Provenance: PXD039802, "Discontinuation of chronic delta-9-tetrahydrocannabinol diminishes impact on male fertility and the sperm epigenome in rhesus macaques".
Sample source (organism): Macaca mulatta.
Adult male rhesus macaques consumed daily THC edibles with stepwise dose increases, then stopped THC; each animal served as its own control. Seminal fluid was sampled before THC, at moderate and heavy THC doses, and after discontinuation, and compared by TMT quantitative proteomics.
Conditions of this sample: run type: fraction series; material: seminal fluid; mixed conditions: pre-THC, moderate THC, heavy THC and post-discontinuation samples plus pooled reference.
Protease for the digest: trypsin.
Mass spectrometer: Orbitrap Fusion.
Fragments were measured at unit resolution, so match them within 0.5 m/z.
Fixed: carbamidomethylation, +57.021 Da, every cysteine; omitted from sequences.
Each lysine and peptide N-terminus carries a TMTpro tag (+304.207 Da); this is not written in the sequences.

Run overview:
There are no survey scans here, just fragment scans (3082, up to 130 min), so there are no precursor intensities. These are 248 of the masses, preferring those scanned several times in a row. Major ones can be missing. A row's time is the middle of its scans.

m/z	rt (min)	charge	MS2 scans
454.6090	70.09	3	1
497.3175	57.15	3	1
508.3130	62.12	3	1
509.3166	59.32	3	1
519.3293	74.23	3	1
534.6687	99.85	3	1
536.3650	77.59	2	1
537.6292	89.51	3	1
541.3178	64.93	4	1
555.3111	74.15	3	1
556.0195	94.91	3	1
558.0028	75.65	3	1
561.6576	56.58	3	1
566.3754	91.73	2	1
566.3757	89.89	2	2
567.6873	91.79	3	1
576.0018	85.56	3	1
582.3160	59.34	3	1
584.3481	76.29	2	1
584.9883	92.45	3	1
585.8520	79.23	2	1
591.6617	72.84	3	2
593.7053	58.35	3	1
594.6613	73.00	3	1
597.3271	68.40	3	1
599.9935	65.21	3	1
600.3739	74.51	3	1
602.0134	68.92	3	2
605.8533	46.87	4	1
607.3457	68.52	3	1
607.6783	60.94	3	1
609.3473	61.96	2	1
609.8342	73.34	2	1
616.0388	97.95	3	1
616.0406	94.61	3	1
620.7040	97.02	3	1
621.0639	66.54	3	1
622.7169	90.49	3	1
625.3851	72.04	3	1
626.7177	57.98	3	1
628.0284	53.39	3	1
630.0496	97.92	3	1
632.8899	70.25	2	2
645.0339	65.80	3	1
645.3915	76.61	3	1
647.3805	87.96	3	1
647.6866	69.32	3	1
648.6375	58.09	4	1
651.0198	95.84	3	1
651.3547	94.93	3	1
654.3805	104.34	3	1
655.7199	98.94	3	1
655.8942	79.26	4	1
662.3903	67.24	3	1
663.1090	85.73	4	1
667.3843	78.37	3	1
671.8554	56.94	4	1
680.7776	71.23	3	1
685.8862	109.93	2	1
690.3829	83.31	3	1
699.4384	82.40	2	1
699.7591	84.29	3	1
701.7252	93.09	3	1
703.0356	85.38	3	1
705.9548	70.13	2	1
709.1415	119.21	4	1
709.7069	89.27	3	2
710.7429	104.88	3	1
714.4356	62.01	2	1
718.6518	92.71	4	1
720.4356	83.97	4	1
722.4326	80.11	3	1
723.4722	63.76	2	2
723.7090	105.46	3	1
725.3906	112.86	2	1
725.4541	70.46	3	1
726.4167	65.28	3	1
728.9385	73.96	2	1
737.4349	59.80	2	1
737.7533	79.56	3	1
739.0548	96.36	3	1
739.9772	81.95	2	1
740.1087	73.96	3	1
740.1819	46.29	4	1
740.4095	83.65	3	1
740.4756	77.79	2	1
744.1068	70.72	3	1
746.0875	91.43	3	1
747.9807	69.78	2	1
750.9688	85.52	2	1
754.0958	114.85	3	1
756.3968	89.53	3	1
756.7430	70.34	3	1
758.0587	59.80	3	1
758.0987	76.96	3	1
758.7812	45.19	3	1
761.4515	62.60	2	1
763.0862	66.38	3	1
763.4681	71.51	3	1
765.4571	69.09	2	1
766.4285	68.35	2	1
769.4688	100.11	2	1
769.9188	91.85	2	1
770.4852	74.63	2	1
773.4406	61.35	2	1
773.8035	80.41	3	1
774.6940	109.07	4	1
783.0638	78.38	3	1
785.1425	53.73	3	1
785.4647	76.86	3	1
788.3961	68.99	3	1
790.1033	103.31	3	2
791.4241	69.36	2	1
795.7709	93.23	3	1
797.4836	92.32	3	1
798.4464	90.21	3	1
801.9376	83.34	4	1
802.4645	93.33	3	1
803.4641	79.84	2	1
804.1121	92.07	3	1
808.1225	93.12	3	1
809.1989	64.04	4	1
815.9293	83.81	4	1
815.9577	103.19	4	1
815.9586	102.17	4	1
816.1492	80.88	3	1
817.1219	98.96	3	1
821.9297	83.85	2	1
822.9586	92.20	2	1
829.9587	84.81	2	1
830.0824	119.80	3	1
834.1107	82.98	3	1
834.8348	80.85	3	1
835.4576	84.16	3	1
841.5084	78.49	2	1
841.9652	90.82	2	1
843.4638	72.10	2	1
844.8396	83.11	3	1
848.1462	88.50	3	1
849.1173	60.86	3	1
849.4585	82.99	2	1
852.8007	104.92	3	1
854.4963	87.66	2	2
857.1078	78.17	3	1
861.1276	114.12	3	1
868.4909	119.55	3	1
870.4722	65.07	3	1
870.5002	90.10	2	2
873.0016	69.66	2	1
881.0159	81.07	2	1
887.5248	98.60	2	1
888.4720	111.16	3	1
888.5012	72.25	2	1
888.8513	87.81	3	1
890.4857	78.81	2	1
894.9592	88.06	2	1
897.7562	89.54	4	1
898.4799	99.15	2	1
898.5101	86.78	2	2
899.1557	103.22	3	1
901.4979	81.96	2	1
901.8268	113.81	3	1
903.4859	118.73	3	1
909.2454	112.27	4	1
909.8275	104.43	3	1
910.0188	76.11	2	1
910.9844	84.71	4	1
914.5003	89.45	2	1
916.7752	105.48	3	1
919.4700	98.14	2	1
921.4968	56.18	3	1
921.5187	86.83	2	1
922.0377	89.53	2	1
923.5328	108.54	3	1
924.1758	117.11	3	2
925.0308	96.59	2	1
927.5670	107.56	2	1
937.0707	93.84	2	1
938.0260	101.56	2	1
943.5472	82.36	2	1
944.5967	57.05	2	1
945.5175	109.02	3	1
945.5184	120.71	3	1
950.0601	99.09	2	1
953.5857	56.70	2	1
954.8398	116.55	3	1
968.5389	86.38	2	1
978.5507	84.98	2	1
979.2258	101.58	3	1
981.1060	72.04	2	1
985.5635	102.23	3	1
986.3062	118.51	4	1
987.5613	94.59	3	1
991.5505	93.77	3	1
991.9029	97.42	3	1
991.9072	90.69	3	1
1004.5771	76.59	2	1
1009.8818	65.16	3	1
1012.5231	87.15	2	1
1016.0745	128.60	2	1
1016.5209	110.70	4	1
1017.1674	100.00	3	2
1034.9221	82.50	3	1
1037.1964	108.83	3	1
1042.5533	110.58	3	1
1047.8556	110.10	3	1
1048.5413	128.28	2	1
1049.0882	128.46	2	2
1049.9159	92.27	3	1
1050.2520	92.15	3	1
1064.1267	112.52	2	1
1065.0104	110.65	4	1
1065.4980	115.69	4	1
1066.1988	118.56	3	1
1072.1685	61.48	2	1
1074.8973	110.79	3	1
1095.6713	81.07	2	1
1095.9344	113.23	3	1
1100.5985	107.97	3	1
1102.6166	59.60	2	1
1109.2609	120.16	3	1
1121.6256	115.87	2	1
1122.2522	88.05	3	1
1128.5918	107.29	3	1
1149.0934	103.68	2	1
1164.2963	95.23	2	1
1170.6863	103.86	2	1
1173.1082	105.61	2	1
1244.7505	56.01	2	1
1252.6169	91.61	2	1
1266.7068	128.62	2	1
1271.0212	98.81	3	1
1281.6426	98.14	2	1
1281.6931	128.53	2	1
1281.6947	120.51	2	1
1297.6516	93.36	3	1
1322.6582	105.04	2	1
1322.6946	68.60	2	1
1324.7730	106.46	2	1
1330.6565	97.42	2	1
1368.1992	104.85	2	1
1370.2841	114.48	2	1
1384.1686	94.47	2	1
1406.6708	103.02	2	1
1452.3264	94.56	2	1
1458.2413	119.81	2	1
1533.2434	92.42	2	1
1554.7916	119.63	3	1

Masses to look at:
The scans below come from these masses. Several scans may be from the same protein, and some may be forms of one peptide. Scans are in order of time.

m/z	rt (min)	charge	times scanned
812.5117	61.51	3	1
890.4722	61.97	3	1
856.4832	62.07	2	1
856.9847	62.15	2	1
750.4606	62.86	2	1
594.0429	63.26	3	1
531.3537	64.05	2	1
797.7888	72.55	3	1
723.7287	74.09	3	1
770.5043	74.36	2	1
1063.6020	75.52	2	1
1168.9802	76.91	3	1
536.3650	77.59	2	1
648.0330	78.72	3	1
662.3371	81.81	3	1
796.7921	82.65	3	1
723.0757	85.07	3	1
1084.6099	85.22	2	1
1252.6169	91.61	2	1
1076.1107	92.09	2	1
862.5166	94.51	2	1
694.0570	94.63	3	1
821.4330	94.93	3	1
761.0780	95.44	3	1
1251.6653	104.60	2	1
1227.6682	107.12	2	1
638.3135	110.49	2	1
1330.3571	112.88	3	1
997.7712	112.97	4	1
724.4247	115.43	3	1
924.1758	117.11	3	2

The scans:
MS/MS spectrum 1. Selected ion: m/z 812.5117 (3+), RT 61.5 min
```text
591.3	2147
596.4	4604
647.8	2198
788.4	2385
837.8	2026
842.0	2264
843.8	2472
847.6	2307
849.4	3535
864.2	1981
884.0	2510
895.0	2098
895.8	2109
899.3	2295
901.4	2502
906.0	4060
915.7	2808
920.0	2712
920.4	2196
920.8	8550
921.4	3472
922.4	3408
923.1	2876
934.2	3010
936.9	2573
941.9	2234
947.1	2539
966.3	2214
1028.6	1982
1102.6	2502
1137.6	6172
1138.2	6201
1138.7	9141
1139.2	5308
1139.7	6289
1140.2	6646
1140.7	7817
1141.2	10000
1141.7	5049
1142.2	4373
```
Assignments: 596.4 [y_5]; 1028.6 [y_6]; 647.8 [b_6²⁺]; 920.8 [b_8²⁺]
Likeliest peptide: KVESELIKPINPR, 90%
Source protein: Vitamin K-dependent protein S (PROS1, Q28520)

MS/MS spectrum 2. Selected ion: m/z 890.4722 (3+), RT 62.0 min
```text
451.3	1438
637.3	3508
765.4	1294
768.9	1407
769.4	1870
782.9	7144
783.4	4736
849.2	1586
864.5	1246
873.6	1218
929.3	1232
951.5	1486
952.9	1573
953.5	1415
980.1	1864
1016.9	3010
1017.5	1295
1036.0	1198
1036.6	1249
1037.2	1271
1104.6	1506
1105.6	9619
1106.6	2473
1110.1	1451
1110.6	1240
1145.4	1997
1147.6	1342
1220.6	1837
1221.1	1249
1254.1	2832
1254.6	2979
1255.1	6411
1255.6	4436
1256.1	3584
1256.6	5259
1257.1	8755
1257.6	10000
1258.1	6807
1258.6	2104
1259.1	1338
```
Assignments: 451.3 [y_1]; 637.3 [y_3]; 765.4 [y_4]; 951.5 [y_5]; 1105.6 [y_7]; 769.4 [y_8²⁺]; 980.1 [y_11²⁺]; 1147.6 [y_14²⁺]; 782.9 [b_8²⁺]; 952.9 [b_11²⁺]; 1016.9 [b_12²⁺]; 1110.1 [b_14²⁺]; 1036.6 [b_13-H2O²⁺]; 1106.6 [y_7 isotope]
Likeliest peptide: ASFTCTCKPGWQGEK, 99%
Source protein: a variant or close relative of Vitamin K-dependent protein S (PROS1, Q28520)

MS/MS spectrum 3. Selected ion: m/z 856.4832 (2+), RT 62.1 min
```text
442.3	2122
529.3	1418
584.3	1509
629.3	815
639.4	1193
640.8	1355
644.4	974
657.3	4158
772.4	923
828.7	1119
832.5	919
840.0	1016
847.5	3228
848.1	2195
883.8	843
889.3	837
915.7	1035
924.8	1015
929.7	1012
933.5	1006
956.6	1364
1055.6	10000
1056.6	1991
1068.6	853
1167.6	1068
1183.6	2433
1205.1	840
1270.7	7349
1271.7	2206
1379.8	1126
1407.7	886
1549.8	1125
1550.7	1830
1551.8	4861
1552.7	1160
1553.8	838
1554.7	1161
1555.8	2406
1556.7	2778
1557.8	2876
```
Assignments: 644.4 [y_6]; 772.4 [y_7]; 1055.6 [y_9]; 1183.6 [y_10]; 1270.7 [y_11]; 442.3 [b_1]; 529.3 [b_2]; 657.3 [b_3]; 1068.6 [b_6]; 1167.6 [b_7]; 584.3 [b_7²⁺]; 640.8 [b_8²⁺]; 1379.8 [b_9]; 639.4 [b_3-H2O]; 629.3 [a_3]; 847.5 [parent-H2O²⁺]; 1056.6 [y_9 isotope]; 1271.7 [y_11 isotope]
Likeliest peptide: HSQPWQVLVASR, 99%
Source protein: Prostate-specific antigen (KLK3, P33619)

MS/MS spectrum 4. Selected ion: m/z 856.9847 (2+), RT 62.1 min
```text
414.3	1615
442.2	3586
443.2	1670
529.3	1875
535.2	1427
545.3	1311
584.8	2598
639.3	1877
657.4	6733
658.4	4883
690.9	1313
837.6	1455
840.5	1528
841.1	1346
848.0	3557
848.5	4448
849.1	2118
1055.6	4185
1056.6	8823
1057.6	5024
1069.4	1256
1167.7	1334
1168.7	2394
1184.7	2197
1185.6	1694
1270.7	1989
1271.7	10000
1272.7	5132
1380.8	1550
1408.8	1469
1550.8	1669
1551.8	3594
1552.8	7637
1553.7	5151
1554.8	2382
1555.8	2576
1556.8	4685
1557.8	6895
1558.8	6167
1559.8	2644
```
Relative to scan 3, this peptide measures about 1.00 Da heavier. Shared peaks include that scan's b_1, b_2, b_3 and b_7²⁺.
Assignments: 545.3 [y_5]; 1056.6 [y_9]; 1184.7 [y_10]; 1271.7 [y_11]; 442.2 [b_1]; 529.3 [b_2]; 657.4 [b_3]; 1069.4 [b_6]; 535.2 [b_6²⁺]; 1168.7 [b_7]; 584.8 [b_7²⁺]; 1380.8 [b_9]; 690.9 [b_9²⁺]; 1167.7 [y_10-NH3]; 639.3 [b_3-H2O]; 414.3 [a_1 or y_4-H2O]; 848.0 [parent-H2O²⁺]; 1057.6 [y_9 isotope]; 1185.6 [y_10 isotope]; 1272.7 [y_11 isotope]
Likeliest peptide: HSQPWQ(deam)VLVASR, 80%; else HSQ(deam)PWQVLVASR, 10%
Source protein: Prostate-specific antigen (KLK3, P33619)

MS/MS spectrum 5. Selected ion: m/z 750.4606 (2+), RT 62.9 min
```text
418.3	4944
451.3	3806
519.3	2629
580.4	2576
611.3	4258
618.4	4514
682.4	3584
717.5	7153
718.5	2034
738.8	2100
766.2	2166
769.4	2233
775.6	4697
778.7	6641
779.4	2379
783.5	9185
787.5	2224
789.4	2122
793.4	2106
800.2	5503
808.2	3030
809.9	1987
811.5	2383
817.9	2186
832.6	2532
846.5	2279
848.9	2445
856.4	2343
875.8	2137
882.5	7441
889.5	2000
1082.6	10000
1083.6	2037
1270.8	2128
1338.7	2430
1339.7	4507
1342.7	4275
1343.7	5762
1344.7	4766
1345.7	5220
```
Assignments: 451.3 [y_1]; 611.3 [y_2]; 682.4 [y_3]; 783.5 [y_4]; 882.5 [y_5]; 1082.6 [y_7]; 418.3 [b_1]; 519.3 [b_2]; 618.4 [b_3]; 717.5 [b_4]; 889.5 [b_6]; 718.5 [b_4 isotope]; 1083.6 [y_7 isotope]
Likeliest peptide: ITVVTACK, 99%
Source protein: Sclerostin domain-containing protein 1 (SOSTDC1, G7MLR8)

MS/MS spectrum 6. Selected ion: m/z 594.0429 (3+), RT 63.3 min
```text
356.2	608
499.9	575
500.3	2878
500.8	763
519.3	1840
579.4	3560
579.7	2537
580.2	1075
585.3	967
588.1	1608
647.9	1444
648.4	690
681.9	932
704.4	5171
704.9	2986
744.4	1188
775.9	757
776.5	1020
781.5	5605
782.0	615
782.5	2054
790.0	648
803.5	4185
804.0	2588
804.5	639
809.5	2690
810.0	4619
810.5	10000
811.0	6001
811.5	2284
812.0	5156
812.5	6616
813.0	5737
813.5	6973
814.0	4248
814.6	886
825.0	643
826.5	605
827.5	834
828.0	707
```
Assignments: 585.3 [y_5]; 781.5 [y_7]; 681.9 [y_12²⁺]; 519.3 [b_2]; 744.4 [b_4]; 500.3 [b_6²⁺]; 647.9 [b_9²⁺]; 704.4 [b_10²⁺]; 803.5 [b_12²⁺]; 356.2 [y_3-NH3]; 826.5 [b_5-NH3]; 588.1 [parent-H2O³⁺]
Likeliest peptide: LTPQVRPVVLPTR, 99%
Source protein: Peptidase S1 domain-containing protein (EGK_10941, A0A8J8YBV7)

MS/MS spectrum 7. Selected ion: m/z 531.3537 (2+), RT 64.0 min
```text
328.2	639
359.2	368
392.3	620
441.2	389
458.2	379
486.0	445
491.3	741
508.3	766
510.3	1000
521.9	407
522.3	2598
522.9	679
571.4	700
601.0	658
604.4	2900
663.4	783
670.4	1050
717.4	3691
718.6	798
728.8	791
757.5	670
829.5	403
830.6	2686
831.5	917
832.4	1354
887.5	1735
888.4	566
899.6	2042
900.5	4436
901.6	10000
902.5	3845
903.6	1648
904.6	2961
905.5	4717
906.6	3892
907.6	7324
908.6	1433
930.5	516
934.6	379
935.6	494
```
Assignments: 458.2 [y_4]; 571.4 [y_5]; 670.4 [y_6]; 392.3 [b_1]; 491.3 [b_2]; 604.4 [b_3]; 717.4 [b_4]; 830.6 [b_5]; 887.5 [b_6]; 328.2 [y_3-NH3]; 441.2 [y_4-NH3]; 522.3 [parent-H2O²⁺]; 718.6 [b_4 isotope]; 831.5 [b_5 isotope]; 888.4 [b_6 isotope]
Likeliest peptide: SVILLGR, 99%
Source protein: Prostate-specific antigen (KLK3, P33619)

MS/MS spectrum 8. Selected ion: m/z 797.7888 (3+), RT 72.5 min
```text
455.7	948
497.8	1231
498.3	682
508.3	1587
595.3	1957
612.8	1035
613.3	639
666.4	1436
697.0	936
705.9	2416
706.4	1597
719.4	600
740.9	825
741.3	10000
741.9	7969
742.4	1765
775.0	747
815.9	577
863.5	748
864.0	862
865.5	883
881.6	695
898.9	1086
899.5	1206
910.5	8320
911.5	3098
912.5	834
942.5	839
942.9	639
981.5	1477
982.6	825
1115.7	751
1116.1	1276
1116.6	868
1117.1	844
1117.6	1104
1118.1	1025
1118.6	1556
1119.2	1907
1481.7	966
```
Assignments: 508.3 [y_2]; 595.3 [y_3]; 666.4 [y_4]; 910.5 [y_6]; 455.7 [y_6²⁺]; 981.5 [y_7]; 497.8 [b_4²⁺]; 612.8 [b_6²⁺]; 705.9 [b_7²⁺]; 1481.7 [b_8]; 741.3 [b_8²⁺]; 863.5 [b_10²⁺]; 898.9 [b_11²⁺]; 942.5 [b_12²⁺]; 697.0 [b_7-H2O²⁺]; 911.5 [y_6 isotope]; 982.6 [y_7 isotope]
Likeliest peptide: KAADETWAPFASGK, 99%
Source protein: Transthyretin (TTR, A0A5F8AU90)

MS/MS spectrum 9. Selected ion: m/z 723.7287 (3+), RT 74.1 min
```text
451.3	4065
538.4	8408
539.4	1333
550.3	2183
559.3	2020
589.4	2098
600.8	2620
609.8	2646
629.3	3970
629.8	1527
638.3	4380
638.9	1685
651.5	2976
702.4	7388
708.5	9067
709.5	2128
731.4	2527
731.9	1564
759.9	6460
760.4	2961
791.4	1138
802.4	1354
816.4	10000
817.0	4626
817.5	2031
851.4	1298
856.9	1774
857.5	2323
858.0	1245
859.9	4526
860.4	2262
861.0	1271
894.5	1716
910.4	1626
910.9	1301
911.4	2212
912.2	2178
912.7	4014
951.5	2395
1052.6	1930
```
Assignments: 451.3 [y_1]; 538.4 [y_2]; 651.5 [y_3]; 708.5 [y_4]; 894.5 [y_5]; 951.5 [y_6]; 1052.6 [y_7]; 559.3 [b_7²⁺]; 609.8 [b_8²⁺]; 638.3 [b_9²⁺]; 731.4 [b_10²⁺]; 759.9 [b_11²⁺]; 816.4 [b_12²⁺]; 859.9 [b_13²⁺]; 550.3 [b_7-H2O²⁺]; 600.8 [b_8-H2O²⁺]; 629.3 [b_9-H2O²⁺]; 539.4 [y_2 isotope]; 709.5 [y_4 isotope]
Likeliest peptide: DHSLCTVTGWGLSK, 99%
Source protein: Probable threonine protease PRSS50 (PRSS50, A0A5F7ZGK0)

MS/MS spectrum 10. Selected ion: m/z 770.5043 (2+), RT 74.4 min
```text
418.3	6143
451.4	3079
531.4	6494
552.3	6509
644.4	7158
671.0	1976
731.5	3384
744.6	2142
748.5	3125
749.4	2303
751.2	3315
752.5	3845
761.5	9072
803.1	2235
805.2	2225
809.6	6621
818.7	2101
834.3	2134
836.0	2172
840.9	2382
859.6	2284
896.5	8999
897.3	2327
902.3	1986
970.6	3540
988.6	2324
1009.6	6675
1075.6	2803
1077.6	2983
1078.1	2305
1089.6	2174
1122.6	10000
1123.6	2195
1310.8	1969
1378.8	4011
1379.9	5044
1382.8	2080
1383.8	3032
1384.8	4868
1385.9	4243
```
Assignments: 451.4 [y_1]; 552.3 [y_2]; 752.5 [y_4]; 809.6 [y_5]; 896.5 [y_6]; 1009.6 [y_7]; 1122.6 [y_8]; 418.3 [b_1]; 531.4 [b_2]; 644.4 [b_3]; 731.5 [b_4]; 988.6 [b_7]; 1089.6 [b_8]; 970.6 [b_7-H2O]; 761.5 [parent-H2O²⁺]; 897.3 [y_6 isotope]; 1123.6 [y_8 isotope]
Likeliest peptide: IILSGTVTK, 99%
Source protein: Protein CREG1 (CREG1, H9EWY6)

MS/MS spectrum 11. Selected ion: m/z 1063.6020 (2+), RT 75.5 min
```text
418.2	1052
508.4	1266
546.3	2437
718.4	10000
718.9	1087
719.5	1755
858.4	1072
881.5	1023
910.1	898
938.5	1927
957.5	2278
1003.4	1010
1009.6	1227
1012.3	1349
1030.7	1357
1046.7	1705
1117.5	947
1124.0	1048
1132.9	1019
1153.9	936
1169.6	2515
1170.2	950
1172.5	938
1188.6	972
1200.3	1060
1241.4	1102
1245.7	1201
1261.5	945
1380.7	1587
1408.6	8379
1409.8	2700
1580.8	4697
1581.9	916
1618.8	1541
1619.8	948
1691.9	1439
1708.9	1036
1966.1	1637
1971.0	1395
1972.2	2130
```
Assignments: 508.4 [y_2]; 718.4 [y_4]; 881.5 [y_5]; 938.5 [y_6]; 1009.6 [y_7]; 1169.6 [y_8]; 1580.8 [y_12]; 1708.9 [y_13]; 418.2 [b_1]; 546.3 [b_2]; 858.4 [b_5]; 957.5 [b_6]; 1117.5 [b_7]; 1188.6 [b_8]; 1245.7 [b_9]; 1408.6 [b_10]; 1618.8 [b_12]; 1691.9 [y_13-NH3]; 1380.7 [a_10]; 1409.8 [b_10 isotope]; 1581.9 [y_12 isotope]; 1619.8 [b_12 isotope]
Likeliest peptide: IQPTNVCAGYPLGK, 99%
Source protein: Acrosin (ACR, F7G426)

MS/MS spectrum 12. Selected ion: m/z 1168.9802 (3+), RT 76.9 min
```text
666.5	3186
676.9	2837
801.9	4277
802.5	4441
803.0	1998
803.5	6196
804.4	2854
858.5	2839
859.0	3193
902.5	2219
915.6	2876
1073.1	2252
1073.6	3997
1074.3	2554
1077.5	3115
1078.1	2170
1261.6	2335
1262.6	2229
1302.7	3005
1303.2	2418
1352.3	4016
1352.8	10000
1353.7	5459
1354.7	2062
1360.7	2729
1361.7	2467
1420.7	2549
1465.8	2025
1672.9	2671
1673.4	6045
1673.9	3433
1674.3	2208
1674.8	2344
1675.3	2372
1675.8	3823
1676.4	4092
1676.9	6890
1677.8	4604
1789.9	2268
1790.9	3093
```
Assignments: 666.5 [y_3]; 803.5 [y_4]; 902.5 [y_5]; 1261.6 [y_8]; 1360.7 [y_9]; 1676.9 [y_12]; 1789.9 [y_13]; 1077.5 [y_16²⁺]; 1352.8 [b_6]; 676.9 [b_6²⁺]; 1465.8 [b_7]; 801.9 [b_8²⁺]; 858.5 [b_9²⁺]; 1073.1 [b_13²⁺]; 1302.7 [b_17²⁺]; 1420.7 [b_19²⁺]; 804.4 [y_4 isotope]; 1262.6 [y_8 isotope]; 1353.7 [b_6 isotope]; 1361.7 [y_9 isotope]; 1677.8 [y_12 isotope]; 1790.9 [y_13 isotope]
Likeliest peptide: KLQCVDLHIISNDVCAQVHSQK, 90%
Source protein: Prostate-specific antigen (KLK3, P33619)

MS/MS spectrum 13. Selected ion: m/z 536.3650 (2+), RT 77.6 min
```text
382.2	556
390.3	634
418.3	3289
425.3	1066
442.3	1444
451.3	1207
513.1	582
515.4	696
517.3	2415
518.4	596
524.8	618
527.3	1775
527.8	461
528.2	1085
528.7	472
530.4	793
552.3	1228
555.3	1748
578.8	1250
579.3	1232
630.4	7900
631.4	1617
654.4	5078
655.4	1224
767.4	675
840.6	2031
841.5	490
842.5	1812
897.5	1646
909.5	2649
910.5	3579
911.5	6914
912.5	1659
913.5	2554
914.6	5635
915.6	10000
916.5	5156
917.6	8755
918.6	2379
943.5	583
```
Assignments: 442.3 [y_4]; 555.3 [y_5]; 654.4 [y_6]; 418.3 [b_1]; 517.3 [b_2]; 630.4 [b_3]; 840.6 [b_5]; 897.5 [b_6]; 425.3 [y_4-NH3]; 390.3 [a_1]; 527.3 [parent-H2O²⁺]; 518.4 [b_2 isotope]; 631.4 [b_3 isotope]; 655.4 [y_6 isotope]; 841.5 [b_5 isotope]
Likeliest peptide: LVLPLGR, 99%
Source protein: Nephronectin (NPNT, A0A1D5Q1N7)

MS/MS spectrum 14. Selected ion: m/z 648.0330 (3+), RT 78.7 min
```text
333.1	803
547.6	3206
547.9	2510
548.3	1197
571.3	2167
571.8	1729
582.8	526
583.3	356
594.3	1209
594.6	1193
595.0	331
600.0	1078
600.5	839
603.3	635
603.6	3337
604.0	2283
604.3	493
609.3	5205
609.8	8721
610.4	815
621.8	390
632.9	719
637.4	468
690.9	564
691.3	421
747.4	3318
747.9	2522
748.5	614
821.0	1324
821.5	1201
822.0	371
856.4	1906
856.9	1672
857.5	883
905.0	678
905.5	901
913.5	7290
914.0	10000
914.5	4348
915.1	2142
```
Assignments: 582.8 [b_4²⁺]; 690.9 [b_6²⁺]; 747.4 [b_7²⁺]; 821.0 [b_8²⁺]; 856.4 [b_9²⁺]; 914.0 [b_10²⁺]; 905.5 [y_8 or b_2-H2O]
Likeliest peptide: KWIQDTIM(ox)ANP via the M+1 peak, 99%
Source protein: Prostate-specific antigen (KLK3, P33619)

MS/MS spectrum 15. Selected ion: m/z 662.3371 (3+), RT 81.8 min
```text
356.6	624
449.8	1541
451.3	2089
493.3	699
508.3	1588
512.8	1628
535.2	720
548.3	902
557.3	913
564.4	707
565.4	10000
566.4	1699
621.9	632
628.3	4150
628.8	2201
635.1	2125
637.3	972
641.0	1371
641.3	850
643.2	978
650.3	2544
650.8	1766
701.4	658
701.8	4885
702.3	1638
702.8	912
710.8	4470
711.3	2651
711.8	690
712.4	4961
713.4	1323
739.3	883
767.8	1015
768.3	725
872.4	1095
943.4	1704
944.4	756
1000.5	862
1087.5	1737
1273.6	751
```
Assignments: 451.3 [y_1]; 508.3 [y_2]; 565.4 [y_3]; 449.8 [y_5²⁺]; 493.3 [y_6²⁺]; 557.3 [y_8²⁺]; 872.4 [b_4]; 943.4 [b_5]; 1000.5 [b_6]; 1087.5 [b_7]; 710.8 [b_9²⁺]; 739.3 [b_10²⁺]; 768.3 [b_11²⁺]; 512.8 [y_7-H2O²⁺]; 535.2 [b_7-H2O²⁺]; 701.8 [b_9-H2O²⁺]; 548.3 [y_3-NH3 or y_8-H2O²⁺]; 628.3 [b_8-H2O²⁺ or y_9-H2O²⁺]; 637.3 [y_9²⁺ or b_8²⁺]; 712.4 [y_4 or b_3]; 566.4 [y_3 isotope]; 944.4 [b_5 isotope]
Likeliest peptide: FM(ox)LCAGSWM(ox)GGK, 99%
Source protein: Prostate-specific antigen (KLK3, P33619)

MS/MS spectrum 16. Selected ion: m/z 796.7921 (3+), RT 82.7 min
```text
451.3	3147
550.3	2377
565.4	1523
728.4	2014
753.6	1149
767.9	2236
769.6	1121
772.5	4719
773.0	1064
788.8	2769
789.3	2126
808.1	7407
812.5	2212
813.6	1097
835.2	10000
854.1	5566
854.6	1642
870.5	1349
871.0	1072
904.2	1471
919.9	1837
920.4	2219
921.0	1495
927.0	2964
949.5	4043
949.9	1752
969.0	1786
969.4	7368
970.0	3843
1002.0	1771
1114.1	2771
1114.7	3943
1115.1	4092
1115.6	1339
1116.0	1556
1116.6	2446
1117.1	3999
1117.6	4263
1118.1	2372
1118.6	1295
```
Assignments: 451.3 [y_1]; 550.3 [y_2]; 812.5 [y_4]; 728.4 [y_10²⁺]; 788.8 [b_11²⁺]; 870.5 [b_12²⁺]; 920.4 [b_13²⁺]; 969.4 [b_14²⁺]; 813.6 [y_4 isotope]
Likeliest peptide: YVRPICLPGTDYVVK, 90%
Source protein: Probable threonine protease PRSS50 (PRSS50, A0A5F7ZGK0)

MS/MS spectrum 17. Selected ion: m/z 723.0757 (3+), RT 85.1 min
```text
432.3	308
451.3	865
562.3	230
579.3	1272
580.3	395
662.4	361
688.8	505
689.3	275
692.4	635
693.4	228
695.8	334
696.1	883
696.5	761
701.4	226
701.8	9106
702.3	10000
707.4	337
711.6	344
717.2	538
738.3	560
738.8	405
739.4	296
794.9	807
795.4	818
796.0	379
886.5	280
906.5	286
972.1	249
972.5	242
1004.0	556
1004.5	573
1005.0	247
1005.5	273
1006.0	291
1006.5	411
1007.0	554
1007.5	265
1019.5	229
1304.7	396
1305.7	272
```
Assignments: 451.3 [y_1]; 579.3 [y_2]; 432.3 [y_4²⁺]; 906.5 [b_5]; 1019.5 [b_6]; 1304.7 [b_9]; 795.4 [b_11²⁺]; 562.3 [y_2-NH3]; 580.3 [y_2 isotope]; 1305.7 [b_9 isotope]
Likeliest peptide: DYLPILLGDHM(ox)QK, 85%
Source protein: Lactoperoxidase (LPO, F7BAC5)

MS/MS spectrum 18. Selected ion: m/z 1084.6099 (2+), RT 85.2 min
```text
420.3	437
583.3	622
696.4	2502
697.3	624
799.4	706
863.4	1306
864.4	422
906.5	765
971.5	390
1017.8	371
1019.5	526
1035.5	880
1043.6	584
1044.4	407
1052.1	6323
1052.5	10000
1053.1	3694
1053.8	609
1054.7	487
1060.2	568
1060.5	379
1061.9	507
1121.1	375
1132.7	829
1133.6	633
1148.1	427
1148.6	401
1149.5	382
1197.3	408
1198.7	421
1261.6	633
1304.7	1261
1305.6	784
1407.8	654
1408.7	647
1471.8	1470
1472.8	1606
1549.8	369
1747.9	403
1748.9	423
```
Assignments: 863.4 [y_4]; 1035.5 [y_6]; 1148.6 [y_7]; 1261.6 [y_8]; 1471.8 [y_10]; 1747.9 [y_12]; 420.3 [b_1]; 583.3 [b_2]; 696.4 [b_3]; 906.5 [b_5]; 1019.5 [b_6]; 1132.7 [b_7]; 1304.7 [b_9]; 697.3 [b_3 isotope]; 864.4 [y_4 isotope]; 1133.6 [b_7 isotope]; 1305.6 [b_9 isotope]; 1472.8 [y_10 isotope]; 1748.9 [y_12 isotope]
Likeliest peptide: DYLPILLGDHM(ox)QK via the M+1 peak, 99%
Source protein: Lactoperoxidase (LPO, F7BAC5)

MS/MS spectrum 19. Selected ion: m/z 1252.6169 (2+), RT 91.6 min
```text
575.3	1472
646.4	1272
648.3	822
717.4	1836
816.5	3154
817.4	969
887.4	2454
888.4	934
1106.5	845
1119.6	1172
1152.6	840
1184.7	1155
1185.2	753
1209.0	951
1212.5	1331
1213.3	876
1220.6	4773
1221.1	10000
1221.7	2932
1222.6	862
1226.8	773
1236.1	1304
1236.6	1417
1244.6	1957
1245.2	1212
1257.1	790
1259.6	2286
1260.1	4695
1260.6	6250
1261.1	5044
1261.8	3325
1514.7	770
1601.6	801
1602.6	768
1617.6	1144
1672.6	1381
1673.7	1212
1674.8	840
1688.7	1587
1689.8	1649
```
Assignments: 648.3 [y_4]; 1106.5 [y_9]; 1617.6 [y_13]; 1688.7 [y_14]; 575.3 [b_3]; 646.4 [b_4]; 717.4 [b_5]; 816.5 [b_6]; 887.4 [b_7]; 1236.6 [y_10-NH3]; 1119.6 [b_9-H2O]; 1514.7 [a_13]; 817.4 [b_6 isotope]; 888.4 [b_7 isotope]; 1689.8 [y_14 isotope]
Likeliest peptide: AAQAAVASYNM(ox)GSNSLYYFR, 90%
Source protein: Cystatin E/M (CST6, A0A5F8AIP9)

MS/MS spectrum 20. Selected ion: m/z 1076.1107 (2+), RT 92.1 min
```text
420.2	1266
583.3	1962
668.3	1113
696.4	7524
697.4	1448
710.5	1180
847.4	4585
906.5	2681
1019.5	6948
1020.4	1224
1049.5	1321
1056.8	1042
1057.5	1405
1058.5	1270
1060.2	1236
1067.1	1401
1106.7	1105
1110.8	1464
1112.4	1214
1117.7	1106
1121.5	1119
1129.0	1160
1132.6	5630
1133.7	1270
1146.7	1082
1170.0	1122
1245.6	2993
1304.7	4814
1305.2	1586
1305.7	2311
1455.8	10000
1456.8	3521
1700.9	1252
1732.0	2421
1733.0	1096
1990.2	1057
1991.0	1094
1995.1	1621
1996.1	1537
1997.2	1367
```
Assignments: 710.5 [y_3]; 847.4 [y_4]; 1019.5 [y_6]; 1245.6 [y_8]; 1455.8 [y_10]; 1732.0 [y_12]; 420.2 [b_1]; 583.3 [b_2]; 696.4 [b_3]; 906.5 [b_5]; 1304.7 [b_9]; 1700.9 [b_12]; 668.3 [a_3]; 1132.6 [y_7 or b_7]; 1067.1 [parent-H2O²⁺]; 697.4 [b_3 isotope]; 1020.4 [y_6 isotope]; 1456.8 [y_10 isotope]; 1733.0 [y_12 isotope]
Likeliest peptide: DYLPILLGDHMQK, 99%
Source protein: Lactoperoxidase (LPO, F7BAC5)

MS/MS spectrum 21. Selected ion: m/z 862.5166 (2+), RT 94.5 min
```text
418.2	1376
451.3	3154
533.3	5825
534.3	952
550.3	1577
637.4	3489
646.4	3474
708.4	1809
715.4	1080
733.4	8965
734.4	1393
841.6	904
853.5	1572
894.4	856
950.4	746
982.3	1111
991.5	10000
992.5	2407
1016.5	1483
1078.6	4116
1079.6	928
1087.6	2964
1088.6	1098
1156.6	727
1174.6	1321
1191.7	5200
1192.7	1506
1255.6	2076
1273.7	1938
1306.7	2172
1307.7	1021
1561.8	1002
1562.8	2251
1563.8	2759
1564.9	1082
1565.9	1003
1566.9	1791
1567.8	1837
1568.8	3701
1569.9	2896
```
Assignments: 451.3 [y_1]; 550.3 [y_2]; 637.4 [y_3]; 708.4 [y_4]; 991.5 [y_6]; 1078.6 [y_7]; 1191.7 [y_8]; 1306.7 [y_9]; 418.2 [b_1]; 533.3 [b_2]; 646.4 [b_3]; 733.4 [b_4]; 1016.5 [b_6]; 1087.6 [b_7]; 1174.6 [b_8]; 1273.7 [b_9]; 715.4 [b_4-H2O]; 1156.6 [b_8-H2O]; 1255.6 [b_9-H2O]; 853.5 [parent-H2O²⁺]; 534.3 [b_2 isotope]; 734.4 [b_4 isotope]; 992.5 [y_6 isotope]; 1079.6 [y_7 isotope]; 1088.6 [b_7 isotope]; 1192.7 [y_8 isotope]; 1307.7 [y_9 isotope]
Likeliest peptide: LDLSPWASVK, 99%
Source protein: Lactoperoxidase (LPO, F7BAC5)

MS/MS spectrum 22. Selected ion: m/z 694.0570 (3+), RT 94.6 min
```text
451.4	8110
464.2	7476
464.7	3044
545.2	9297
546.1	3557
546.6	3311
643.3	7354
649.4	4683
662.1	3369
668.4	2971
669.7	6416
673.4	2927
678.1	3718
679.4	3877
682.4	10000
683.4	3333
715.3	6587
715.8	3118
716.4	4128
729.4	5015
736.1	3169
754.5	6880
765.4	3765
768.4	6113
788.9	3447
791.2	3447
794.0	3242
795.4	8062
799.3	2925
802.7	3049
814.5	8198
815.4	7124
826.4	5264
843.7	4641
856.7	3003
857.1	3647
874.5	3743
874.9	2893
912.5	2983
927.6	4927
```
Assignments: 545.2 [y_5]; 682.4 [y_6]; 795.4 [y_7]; 715.3 [b_4]; 814.5 [b_5]; 927.6 [b_6]; 643.3 [b_9²⁺]; 768.4 [b_11²⁺]; 874.5 [b_13²⁺]; 546.1 [y_5 isotope]
Likeliest peptide: VDPVVIMQVIHPDGTR, 90%
Source protein: NAD-capped RNA hydrolase NUDT12 (NUDT12, F7H9P5)

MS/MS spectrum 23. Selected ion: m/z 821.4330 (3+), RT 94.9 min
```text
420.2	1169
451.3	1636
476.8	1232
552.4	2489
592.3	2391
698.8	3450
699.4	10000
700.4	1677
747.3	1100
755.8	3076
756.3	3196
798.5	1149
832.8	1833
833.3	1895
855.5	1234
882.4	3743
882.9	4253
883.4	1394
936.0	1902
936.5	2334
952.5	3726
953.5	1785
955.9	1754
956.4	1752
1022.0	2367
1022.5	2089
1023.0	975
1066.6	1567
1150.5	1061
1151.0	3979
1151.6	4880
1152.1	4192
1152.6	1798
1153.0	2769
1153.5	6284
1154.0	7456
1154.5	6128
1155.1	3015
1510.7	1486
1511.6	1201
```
Assignments: 451.3 [y_1]; 552.4 [y_2]; 699.4 [y_3]; 798.5 [y_4]; 855.5 [y_5]; 952.5 [y_6]; 476.8 [y_6²⁺]; 1066.6 [y_7]; 936.5 [y_12²⁺]; 1022.0 [y_14²⁺]; 420.2 [b_1]; 592.3 [b_3]; 698.8 [b_8²⁺]; 1510.7 [b_9]; 756.3 [b_9²⁺]; 833.3 [b_11²⁺]; 882.9 [b_12²⁺]; 955.9 [b_13²⁺]; 747.3 [b_9-NH3²⁺ or b_9-H2O²⁺]; 700.4 [y_3 isotope]; 953.5 [y_6 isotope]; 1511.6 [b_9 isotope]
Likeliest peptide: DGDRFWWENPGVFTK, 99%
Source protein: Lactoperoxidase (LPO, F7BAC5)

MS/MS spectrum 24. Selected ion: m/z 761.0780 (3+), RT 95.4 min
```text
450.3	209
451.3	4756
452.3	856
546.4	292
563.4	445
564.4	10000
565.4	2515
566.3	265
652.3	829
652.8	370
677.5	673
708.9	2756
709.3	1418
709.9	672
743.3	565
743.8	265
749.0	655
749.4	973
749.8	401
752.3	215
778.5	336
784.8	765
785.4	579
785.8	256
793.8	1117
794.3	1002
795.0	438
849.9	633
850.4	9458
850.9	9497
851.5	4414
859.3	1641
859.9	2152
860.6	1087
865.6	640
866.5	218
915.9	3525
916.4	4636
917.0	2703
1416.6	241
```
Assignments: 451.3 [y_1]; 564.4 [y_2]; 677.5 [y_3]; 778.5 [y_4]; 865.6 [y_5]; 652.3 [b_8²⁺]; 1416.6 [b_9]; 708.9 [b_9²⁺]; 752.3 [b_10²⁺]; 859.9 [b_12²⁺]; 916.4 [b_13²⁺]; 546.4 [y_2-H2O]; 793.8 [b_11-H2O²⁺]; 850.9 [b_12-H2O²⁺]; 565.4 [y_2 isotope]; 866.5 [y_5 isotope]
Likeliest peptide: FANCNYNDISTLLK, 99%
Source protein: CD59 glycoprotein (C14H11orf91, A0A5F8AJX4)

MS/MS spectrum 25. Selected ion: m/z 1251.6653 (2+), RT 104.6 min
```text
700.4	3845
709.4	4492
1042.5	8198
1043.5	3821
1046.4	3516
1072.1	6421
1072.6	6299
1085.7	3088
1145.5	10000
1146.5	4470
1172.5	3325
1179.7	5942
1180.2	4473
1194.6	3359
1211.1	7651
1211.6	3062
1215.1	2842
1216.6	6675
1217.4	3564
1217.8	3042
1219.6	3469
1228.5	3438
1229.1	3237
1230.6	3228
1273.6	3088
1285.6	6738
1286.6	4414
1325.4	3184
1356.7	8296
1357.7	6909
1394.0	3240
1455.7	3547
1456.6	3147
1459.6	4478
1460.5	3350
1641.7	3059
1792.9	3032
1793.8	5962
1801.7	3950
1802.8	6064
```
Assignments: 709.4 [y_3]; 1042.5 [y_6]; 1228.5 [y_7]; 1285.6 [y_8]; 1356.7 [y_9]; 1455.7 [y_10]; 1641.7 [y_11]; 1801.7 [y_12]; 700.4 [b_4]; 1046.4 [b_6]; 1145.5 [b_7]; 1216.6 [b_8]; 1273.6 [b_9]; 1459.6 [b_10]; 1792.9 [b_13]; 1043.5 [y_6 isotope]; 1146.5 [b_7 isotope]; 1286.6 [y_8 isotope]; 1357.7 [y_9 isotope]; 1456.6 [y_10 isotope]; 1460.5 [b_10 isotope]
Likeliest peptide: GPQICWVAGWGYIEEK via the M+1 peak, 99%
Source protein: Acrosin (ACR, F7G426)

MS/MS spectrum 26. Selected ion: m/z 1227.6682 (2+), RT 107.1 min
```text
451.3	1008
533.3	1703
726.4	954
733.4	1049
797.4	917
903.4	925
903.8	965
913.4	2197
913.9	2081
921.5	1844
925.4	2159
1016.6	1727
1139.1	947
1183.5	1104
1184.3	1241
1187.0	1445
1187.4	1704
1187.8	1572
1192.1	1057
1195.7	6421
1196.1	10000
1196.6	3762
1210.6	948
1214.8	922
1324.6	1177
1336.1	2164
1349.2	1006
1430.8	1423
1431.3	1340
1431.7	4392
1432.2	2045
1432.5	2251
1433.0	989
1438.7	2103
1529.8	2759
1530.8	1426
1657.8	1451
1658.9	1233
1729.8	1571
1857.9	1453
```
Assignments: 451.3 [y_1]; 726.4 [y_3]; 797.4 [y_4]; 925.4 [y_5]; 1210.6 [y_7]; 1324.6 [y_8]; 1438.7 [y_9]; 533.3 [b_2]; 903.4 [b_5]; 1016.6 [b_6]; 1430.8 [b_9]; 1529.8 [b_10]; 1657.8 [b_11]; 1530.8 [b_10 isotope]; 1658.9 [b_11 isotope]
Likeliest peptide: LDLQEINNWVQAQM(ox)K, 99%
Source protein: Serpin family F member 1 (SERPINF1, F6ZGR2)

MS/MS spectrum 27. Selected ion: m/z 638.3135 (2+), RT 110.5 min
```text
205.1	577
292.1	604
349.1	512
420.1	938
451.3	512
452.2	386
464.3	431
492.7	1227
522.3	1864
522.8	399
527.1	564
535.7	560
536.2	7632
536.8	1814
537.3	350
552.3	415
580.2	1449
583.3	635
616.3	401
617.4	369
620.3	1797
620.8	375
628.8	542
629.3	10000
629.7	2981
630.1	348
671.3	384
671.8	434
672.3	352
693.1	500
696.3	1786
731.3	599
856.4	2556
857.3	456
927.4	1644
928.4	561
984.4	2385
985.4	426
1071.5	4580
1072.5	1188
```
Assignments: 205.1 [y_1]; 292.1 [y_2]; 349.1 [y_3]; 420.1 [y_4]; 580.2 [y_5]; 693.1 [y_6]; 452.2 [b_1]; 583.3 [b_2]; 696.3 [b_3]; 856.4 [b_4]; 927.4 [b_5]; 984.4 [b_6]; 1071.5 [b_7]; 629.3 [parent-H2O²⁺]; 857.3 [b_4 isotope]; 928.4 [b_5 isotope]; 985.4 [b_6 isotope]; 1072.5 [b_7 isotope]
Likeliest peptide: FMLCAGSW, 99%
Source protein: Prostate-specific antigen (KLK3, P33619)

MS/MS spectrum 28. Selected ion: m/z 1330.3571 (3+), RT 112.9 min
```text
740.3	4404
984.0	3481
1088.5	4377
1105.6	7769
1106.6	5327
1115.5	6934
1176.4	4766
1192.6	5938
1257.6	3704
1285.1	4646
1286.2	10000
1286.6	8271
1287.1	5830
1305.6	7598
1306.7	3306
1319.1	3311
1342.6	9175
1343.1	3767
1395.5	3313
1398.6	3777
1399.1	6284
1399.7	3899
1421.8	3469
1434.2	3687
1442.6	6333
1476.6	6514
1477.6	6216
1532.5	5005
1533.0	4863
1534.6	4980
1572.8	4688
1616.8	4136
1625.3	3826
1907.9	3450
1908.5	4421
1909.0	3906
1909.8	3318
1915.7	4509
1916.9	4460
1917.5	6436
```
Assignments: 1306.7 [y_9]; 1421.8 [y_10]; 984.0 [y_12²⁺]; 1257.6 [y_17²⁺]; 1625.3 [y_23²⁺]; 740.3 [b_4]; 1115.5 [b_7]; 1476.6 [b_10]; 1907.9 [b_14]; 1285.1 [b_17²⁺]; 1342.6 [b_18²⁺]; 1399.1 [b_19²⁺]; 1442.6 [b_20²⁺]; 1286.2 [b_26³⁺]; 1477.6 [b_10 isotope]
Likeliest peptide: ANSYPYDFVDCSAIDKLDLSPWASVKN(deam), 40%
Source protein: Lactoperoxidase (LPO, F7BAC5), if the peptide is right

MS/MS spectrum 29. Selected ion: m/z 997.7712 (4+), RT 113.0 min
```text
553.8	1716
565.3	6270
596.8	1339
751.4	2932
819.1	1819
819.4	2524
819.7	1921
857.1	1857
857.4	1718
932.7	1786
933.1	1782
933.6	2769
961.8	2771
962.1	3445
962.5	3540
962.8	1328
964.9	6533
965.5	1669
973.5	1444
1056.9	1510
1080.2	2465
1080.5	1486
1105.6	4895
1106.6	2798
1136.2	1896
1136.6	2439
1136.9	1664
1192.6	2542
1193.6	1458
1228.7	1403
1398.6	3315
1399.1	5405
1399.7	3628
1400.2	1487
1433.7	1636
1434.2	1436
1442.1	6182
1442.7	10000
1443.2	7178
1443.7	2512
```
Assignments: 565.3 [y_2]; 751.4 [y_4]; 1105.6 [y_7]; 1192.6 [y_8]; 596.8 [y_8²⁺]; 1399.1 [b_19²⁺]; 1442.7 [b_20²⁺]; 819.4 [b_5-H2O]; 1433.7 [b_20-NH3²⁺ or b_20-H2O²⁺]; 1106.6 [y_7 isotope]; 1193.6 [y_8 isotope]
Likeliest peptide: ANSYPYDFVDCSAIDKLDLSPWASVKN, 60%
Source protein: Lactoperoxidase (LPO, F7BAC5), if the peptide is right

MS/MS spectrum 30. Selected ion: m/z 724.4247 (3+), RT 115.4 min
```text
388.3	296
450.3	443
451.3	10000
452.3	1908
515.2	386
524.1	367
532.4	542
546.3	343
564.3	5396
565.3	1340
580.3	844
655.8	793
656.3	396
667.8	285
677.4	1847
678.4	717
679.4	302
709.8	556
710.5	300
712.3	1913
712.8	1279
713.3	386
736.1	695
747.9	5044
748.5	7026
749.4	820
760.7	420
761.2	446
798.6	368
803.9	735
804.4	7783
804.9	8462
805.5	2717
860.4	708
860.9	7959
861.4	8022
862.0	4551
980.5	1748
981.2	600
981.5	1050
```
Assignments: 451.3 [y_1]; 564.3 [y_2]; 677.4 [y_3]; 748.5 [y_4]; 980.5 [b_6]; 655.8 [b_9²⁺]; 712.3 [b_10²⁺]; 747.9 [b_11²⁺]; 804.9 [b_12²⁺]; 860.9 [b_13²⁺]; 546.3 [y_2-H2O]; 452.3 [y_1 isotope]; 565.3 [y_2 isotope]; 678.4 [y_3 isotope]; 749.4 [y_4 isotope]
Likeliest peptide: DFSNLVSQDIALLK, 90%
Source protein: Probable threonine protease PRSS50 (PRSS50, A0A5F7ZGK0)

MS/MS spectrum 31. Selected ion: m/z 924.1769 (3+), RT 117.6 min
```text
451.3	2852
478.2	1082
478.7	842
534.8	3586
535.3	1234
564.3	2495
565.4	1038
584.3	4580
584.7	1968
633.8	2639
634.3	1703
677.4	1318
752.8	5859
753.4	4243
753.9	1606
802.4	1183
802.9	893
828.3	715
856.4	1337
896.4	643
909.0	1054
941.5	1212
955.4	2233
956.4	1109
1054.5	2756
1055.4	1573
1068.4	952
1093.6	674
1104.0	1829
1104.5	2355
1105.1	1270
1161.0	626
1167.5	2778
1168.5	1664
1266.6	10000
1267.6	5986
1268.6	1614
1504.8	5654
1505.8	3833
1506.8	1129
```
Assignments: 451.3 [y_1]; 564.3 [y_2]; 677.4 [y_3]; 1093.6 [y_7]; 1504.8 [y_10]; 752.8 [y_10²⁺]; 802.4 [y_11²⁺]; 909.0 [y_13²⁺]; 856.4 [b_4]; 955.4 [b_5]; 478.2 [b_5²⁺]; 1068.4 [b_6]; 534.8 [b_6²⁺]; 1167.5 [b_7]; 584.3 [b_7²⁺]; 1266.6 [b_8]; 633.8 [b_8²⁺]; 896.4 [b_12²⁺]; 1104.5 [b_16²⁺]; 1161.0 [b_17²⁺]; 828.3 [a_4]; 565.4 [y_2 isotope]; 956.4 [b_5 isotope]; 1168.5 [b_7 isotope]; 1267.6 [b_8 isotope]; 1505.8 [y_10 isotope]
Likeliest peptide: CDFEVLVVPWQNSSQLLK, 99%
Source protein: Cystatin E/M (CST6, A0A5F8AIP9)

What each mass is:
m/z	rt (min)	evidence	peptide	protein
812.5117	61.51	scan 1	KVESELIKPINPR	PROS1
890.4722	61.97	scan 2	ASFTCTCKPGWQGEK	a variant or close relative of PROS1
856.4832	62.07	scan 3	HSQPWQVLVASR	KLK3
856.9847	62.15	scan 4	HSQPWQ(deam)VLVASR (uncertain)	KLK3
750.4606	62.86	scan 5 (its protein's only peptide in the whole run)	ITVVTACK	SOSTDC1 (rests on one peptide)
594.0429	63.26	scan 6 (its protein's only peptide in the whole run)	LTPQVRPVVLPTR	Peptidase S1 domain-containing protein (A0A8J8YBV7) (rests on one peptide)
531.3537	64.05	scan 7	SVILLGR	KLK3
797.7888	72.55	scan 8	KAADETWAPFASGK	TTR
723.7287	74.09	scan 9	DHSLCTVTGWGLSK	PRSS50
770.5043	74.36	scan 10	IILSGTVTK	CREG1
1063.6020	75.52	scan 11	IQPTNVCAGYPLGK	ACR
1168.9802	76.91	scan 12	KLQCVDLHIISNDVCAQVHSQK	KLK3
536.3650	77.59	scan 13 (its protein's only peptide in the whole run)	LVLPLGR	NPNT (rests on one peptide)
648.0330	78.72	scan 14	KWIQDTIM(ox)ANP via the M+1 peak	KLK3
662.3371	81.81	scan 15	FM(ox)LCAGSWM(ox)GGK	KLK3
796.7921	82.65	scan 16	YVRPICLPGTDYVVK	PRSS50
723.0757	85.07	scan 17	DYLPILLGDHM(ox)QK	LPO
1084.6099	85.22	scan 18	DYLPILLGDHM(ox)QK via the M+1 peak	LPO
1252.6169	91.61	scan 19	AAQAAVASYNM(ox)GSNSLYYFR	CST6
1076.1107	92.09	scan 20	DYLPILLGDHMQK	LPO
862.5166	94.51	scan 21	LDLSPWASVK	LPO
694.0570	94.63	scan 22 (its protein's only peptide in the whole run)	VDPVVIMQVIHPDGTR	NUDT12 (rests on one peptide)
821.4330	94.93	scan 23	DGDRFWWENPGVFTK	LPO
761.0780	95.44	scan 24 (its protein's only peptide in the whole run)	FANCNYNDISTLLK	C14H11orf91 (rests on one peptide)
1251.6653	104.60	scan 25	GPQICWVAGWGYIEEK via the M+1 peak	ACR
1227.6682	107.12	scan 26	LDLQEINNWVQAQM(ox)K	SERPINF1
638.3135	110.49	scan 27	FMLCAGSW	KLK3
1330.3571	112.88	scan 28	ANSYPYDFVDCSAIDKLDLSPWASVKN(deam) (only a guess)	LPO, if the peptide is right
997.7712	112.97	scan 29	ANSYPYDFVDCSAIDKLDLSPWASVKN (uncertain)	LPO, if the peptide is right
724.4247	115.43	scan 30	DFSNLVSQDIALLK	PRSS50
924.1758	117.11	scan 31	CDFEVLVVPWQNSSQLLK	CST6

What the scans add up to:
- Scans 1 and 2: 2 peptides of Vitamin K-dependent protein S (PROS1, Q28520) or of its close relatives.
- Scans 3, 4, 7, 12, 14, 15 and 27: 6 peptides of Prostate-specific antigen (KLK3, P33619). These scans cover residues 34-45, 71-77, 170-191, 195-206 and 251-261 of its 261 residues.
- Scans 9, 16 and 30: 3 peptides of Probable threonine protease PRSS50 (PRSS50, A0A5F7ZGK0). These scans cover residues 120-133 and 468-496 of its 632 residues.
- Scans 11 and 25: 2 peptides of Acrosin (ACR, F7G426). These scans cover residues 173-188 and 219-232 of its 419 residues.
- Scans 17, 18, 20, 21 and 23: 3 peptides of Lactoperoxidase (LPO, F7BAC5). These scans cover residues 428-440, 641-655 and 702-711 of its 712 residues. Scans 28 and 29 may belong here too.
- Scans 19 and 31: 2 peptides of Cystatin E/M (CST6, A0A5F8AIP9). These scans cover residues 59-78 and 134-151 of its 157 residues.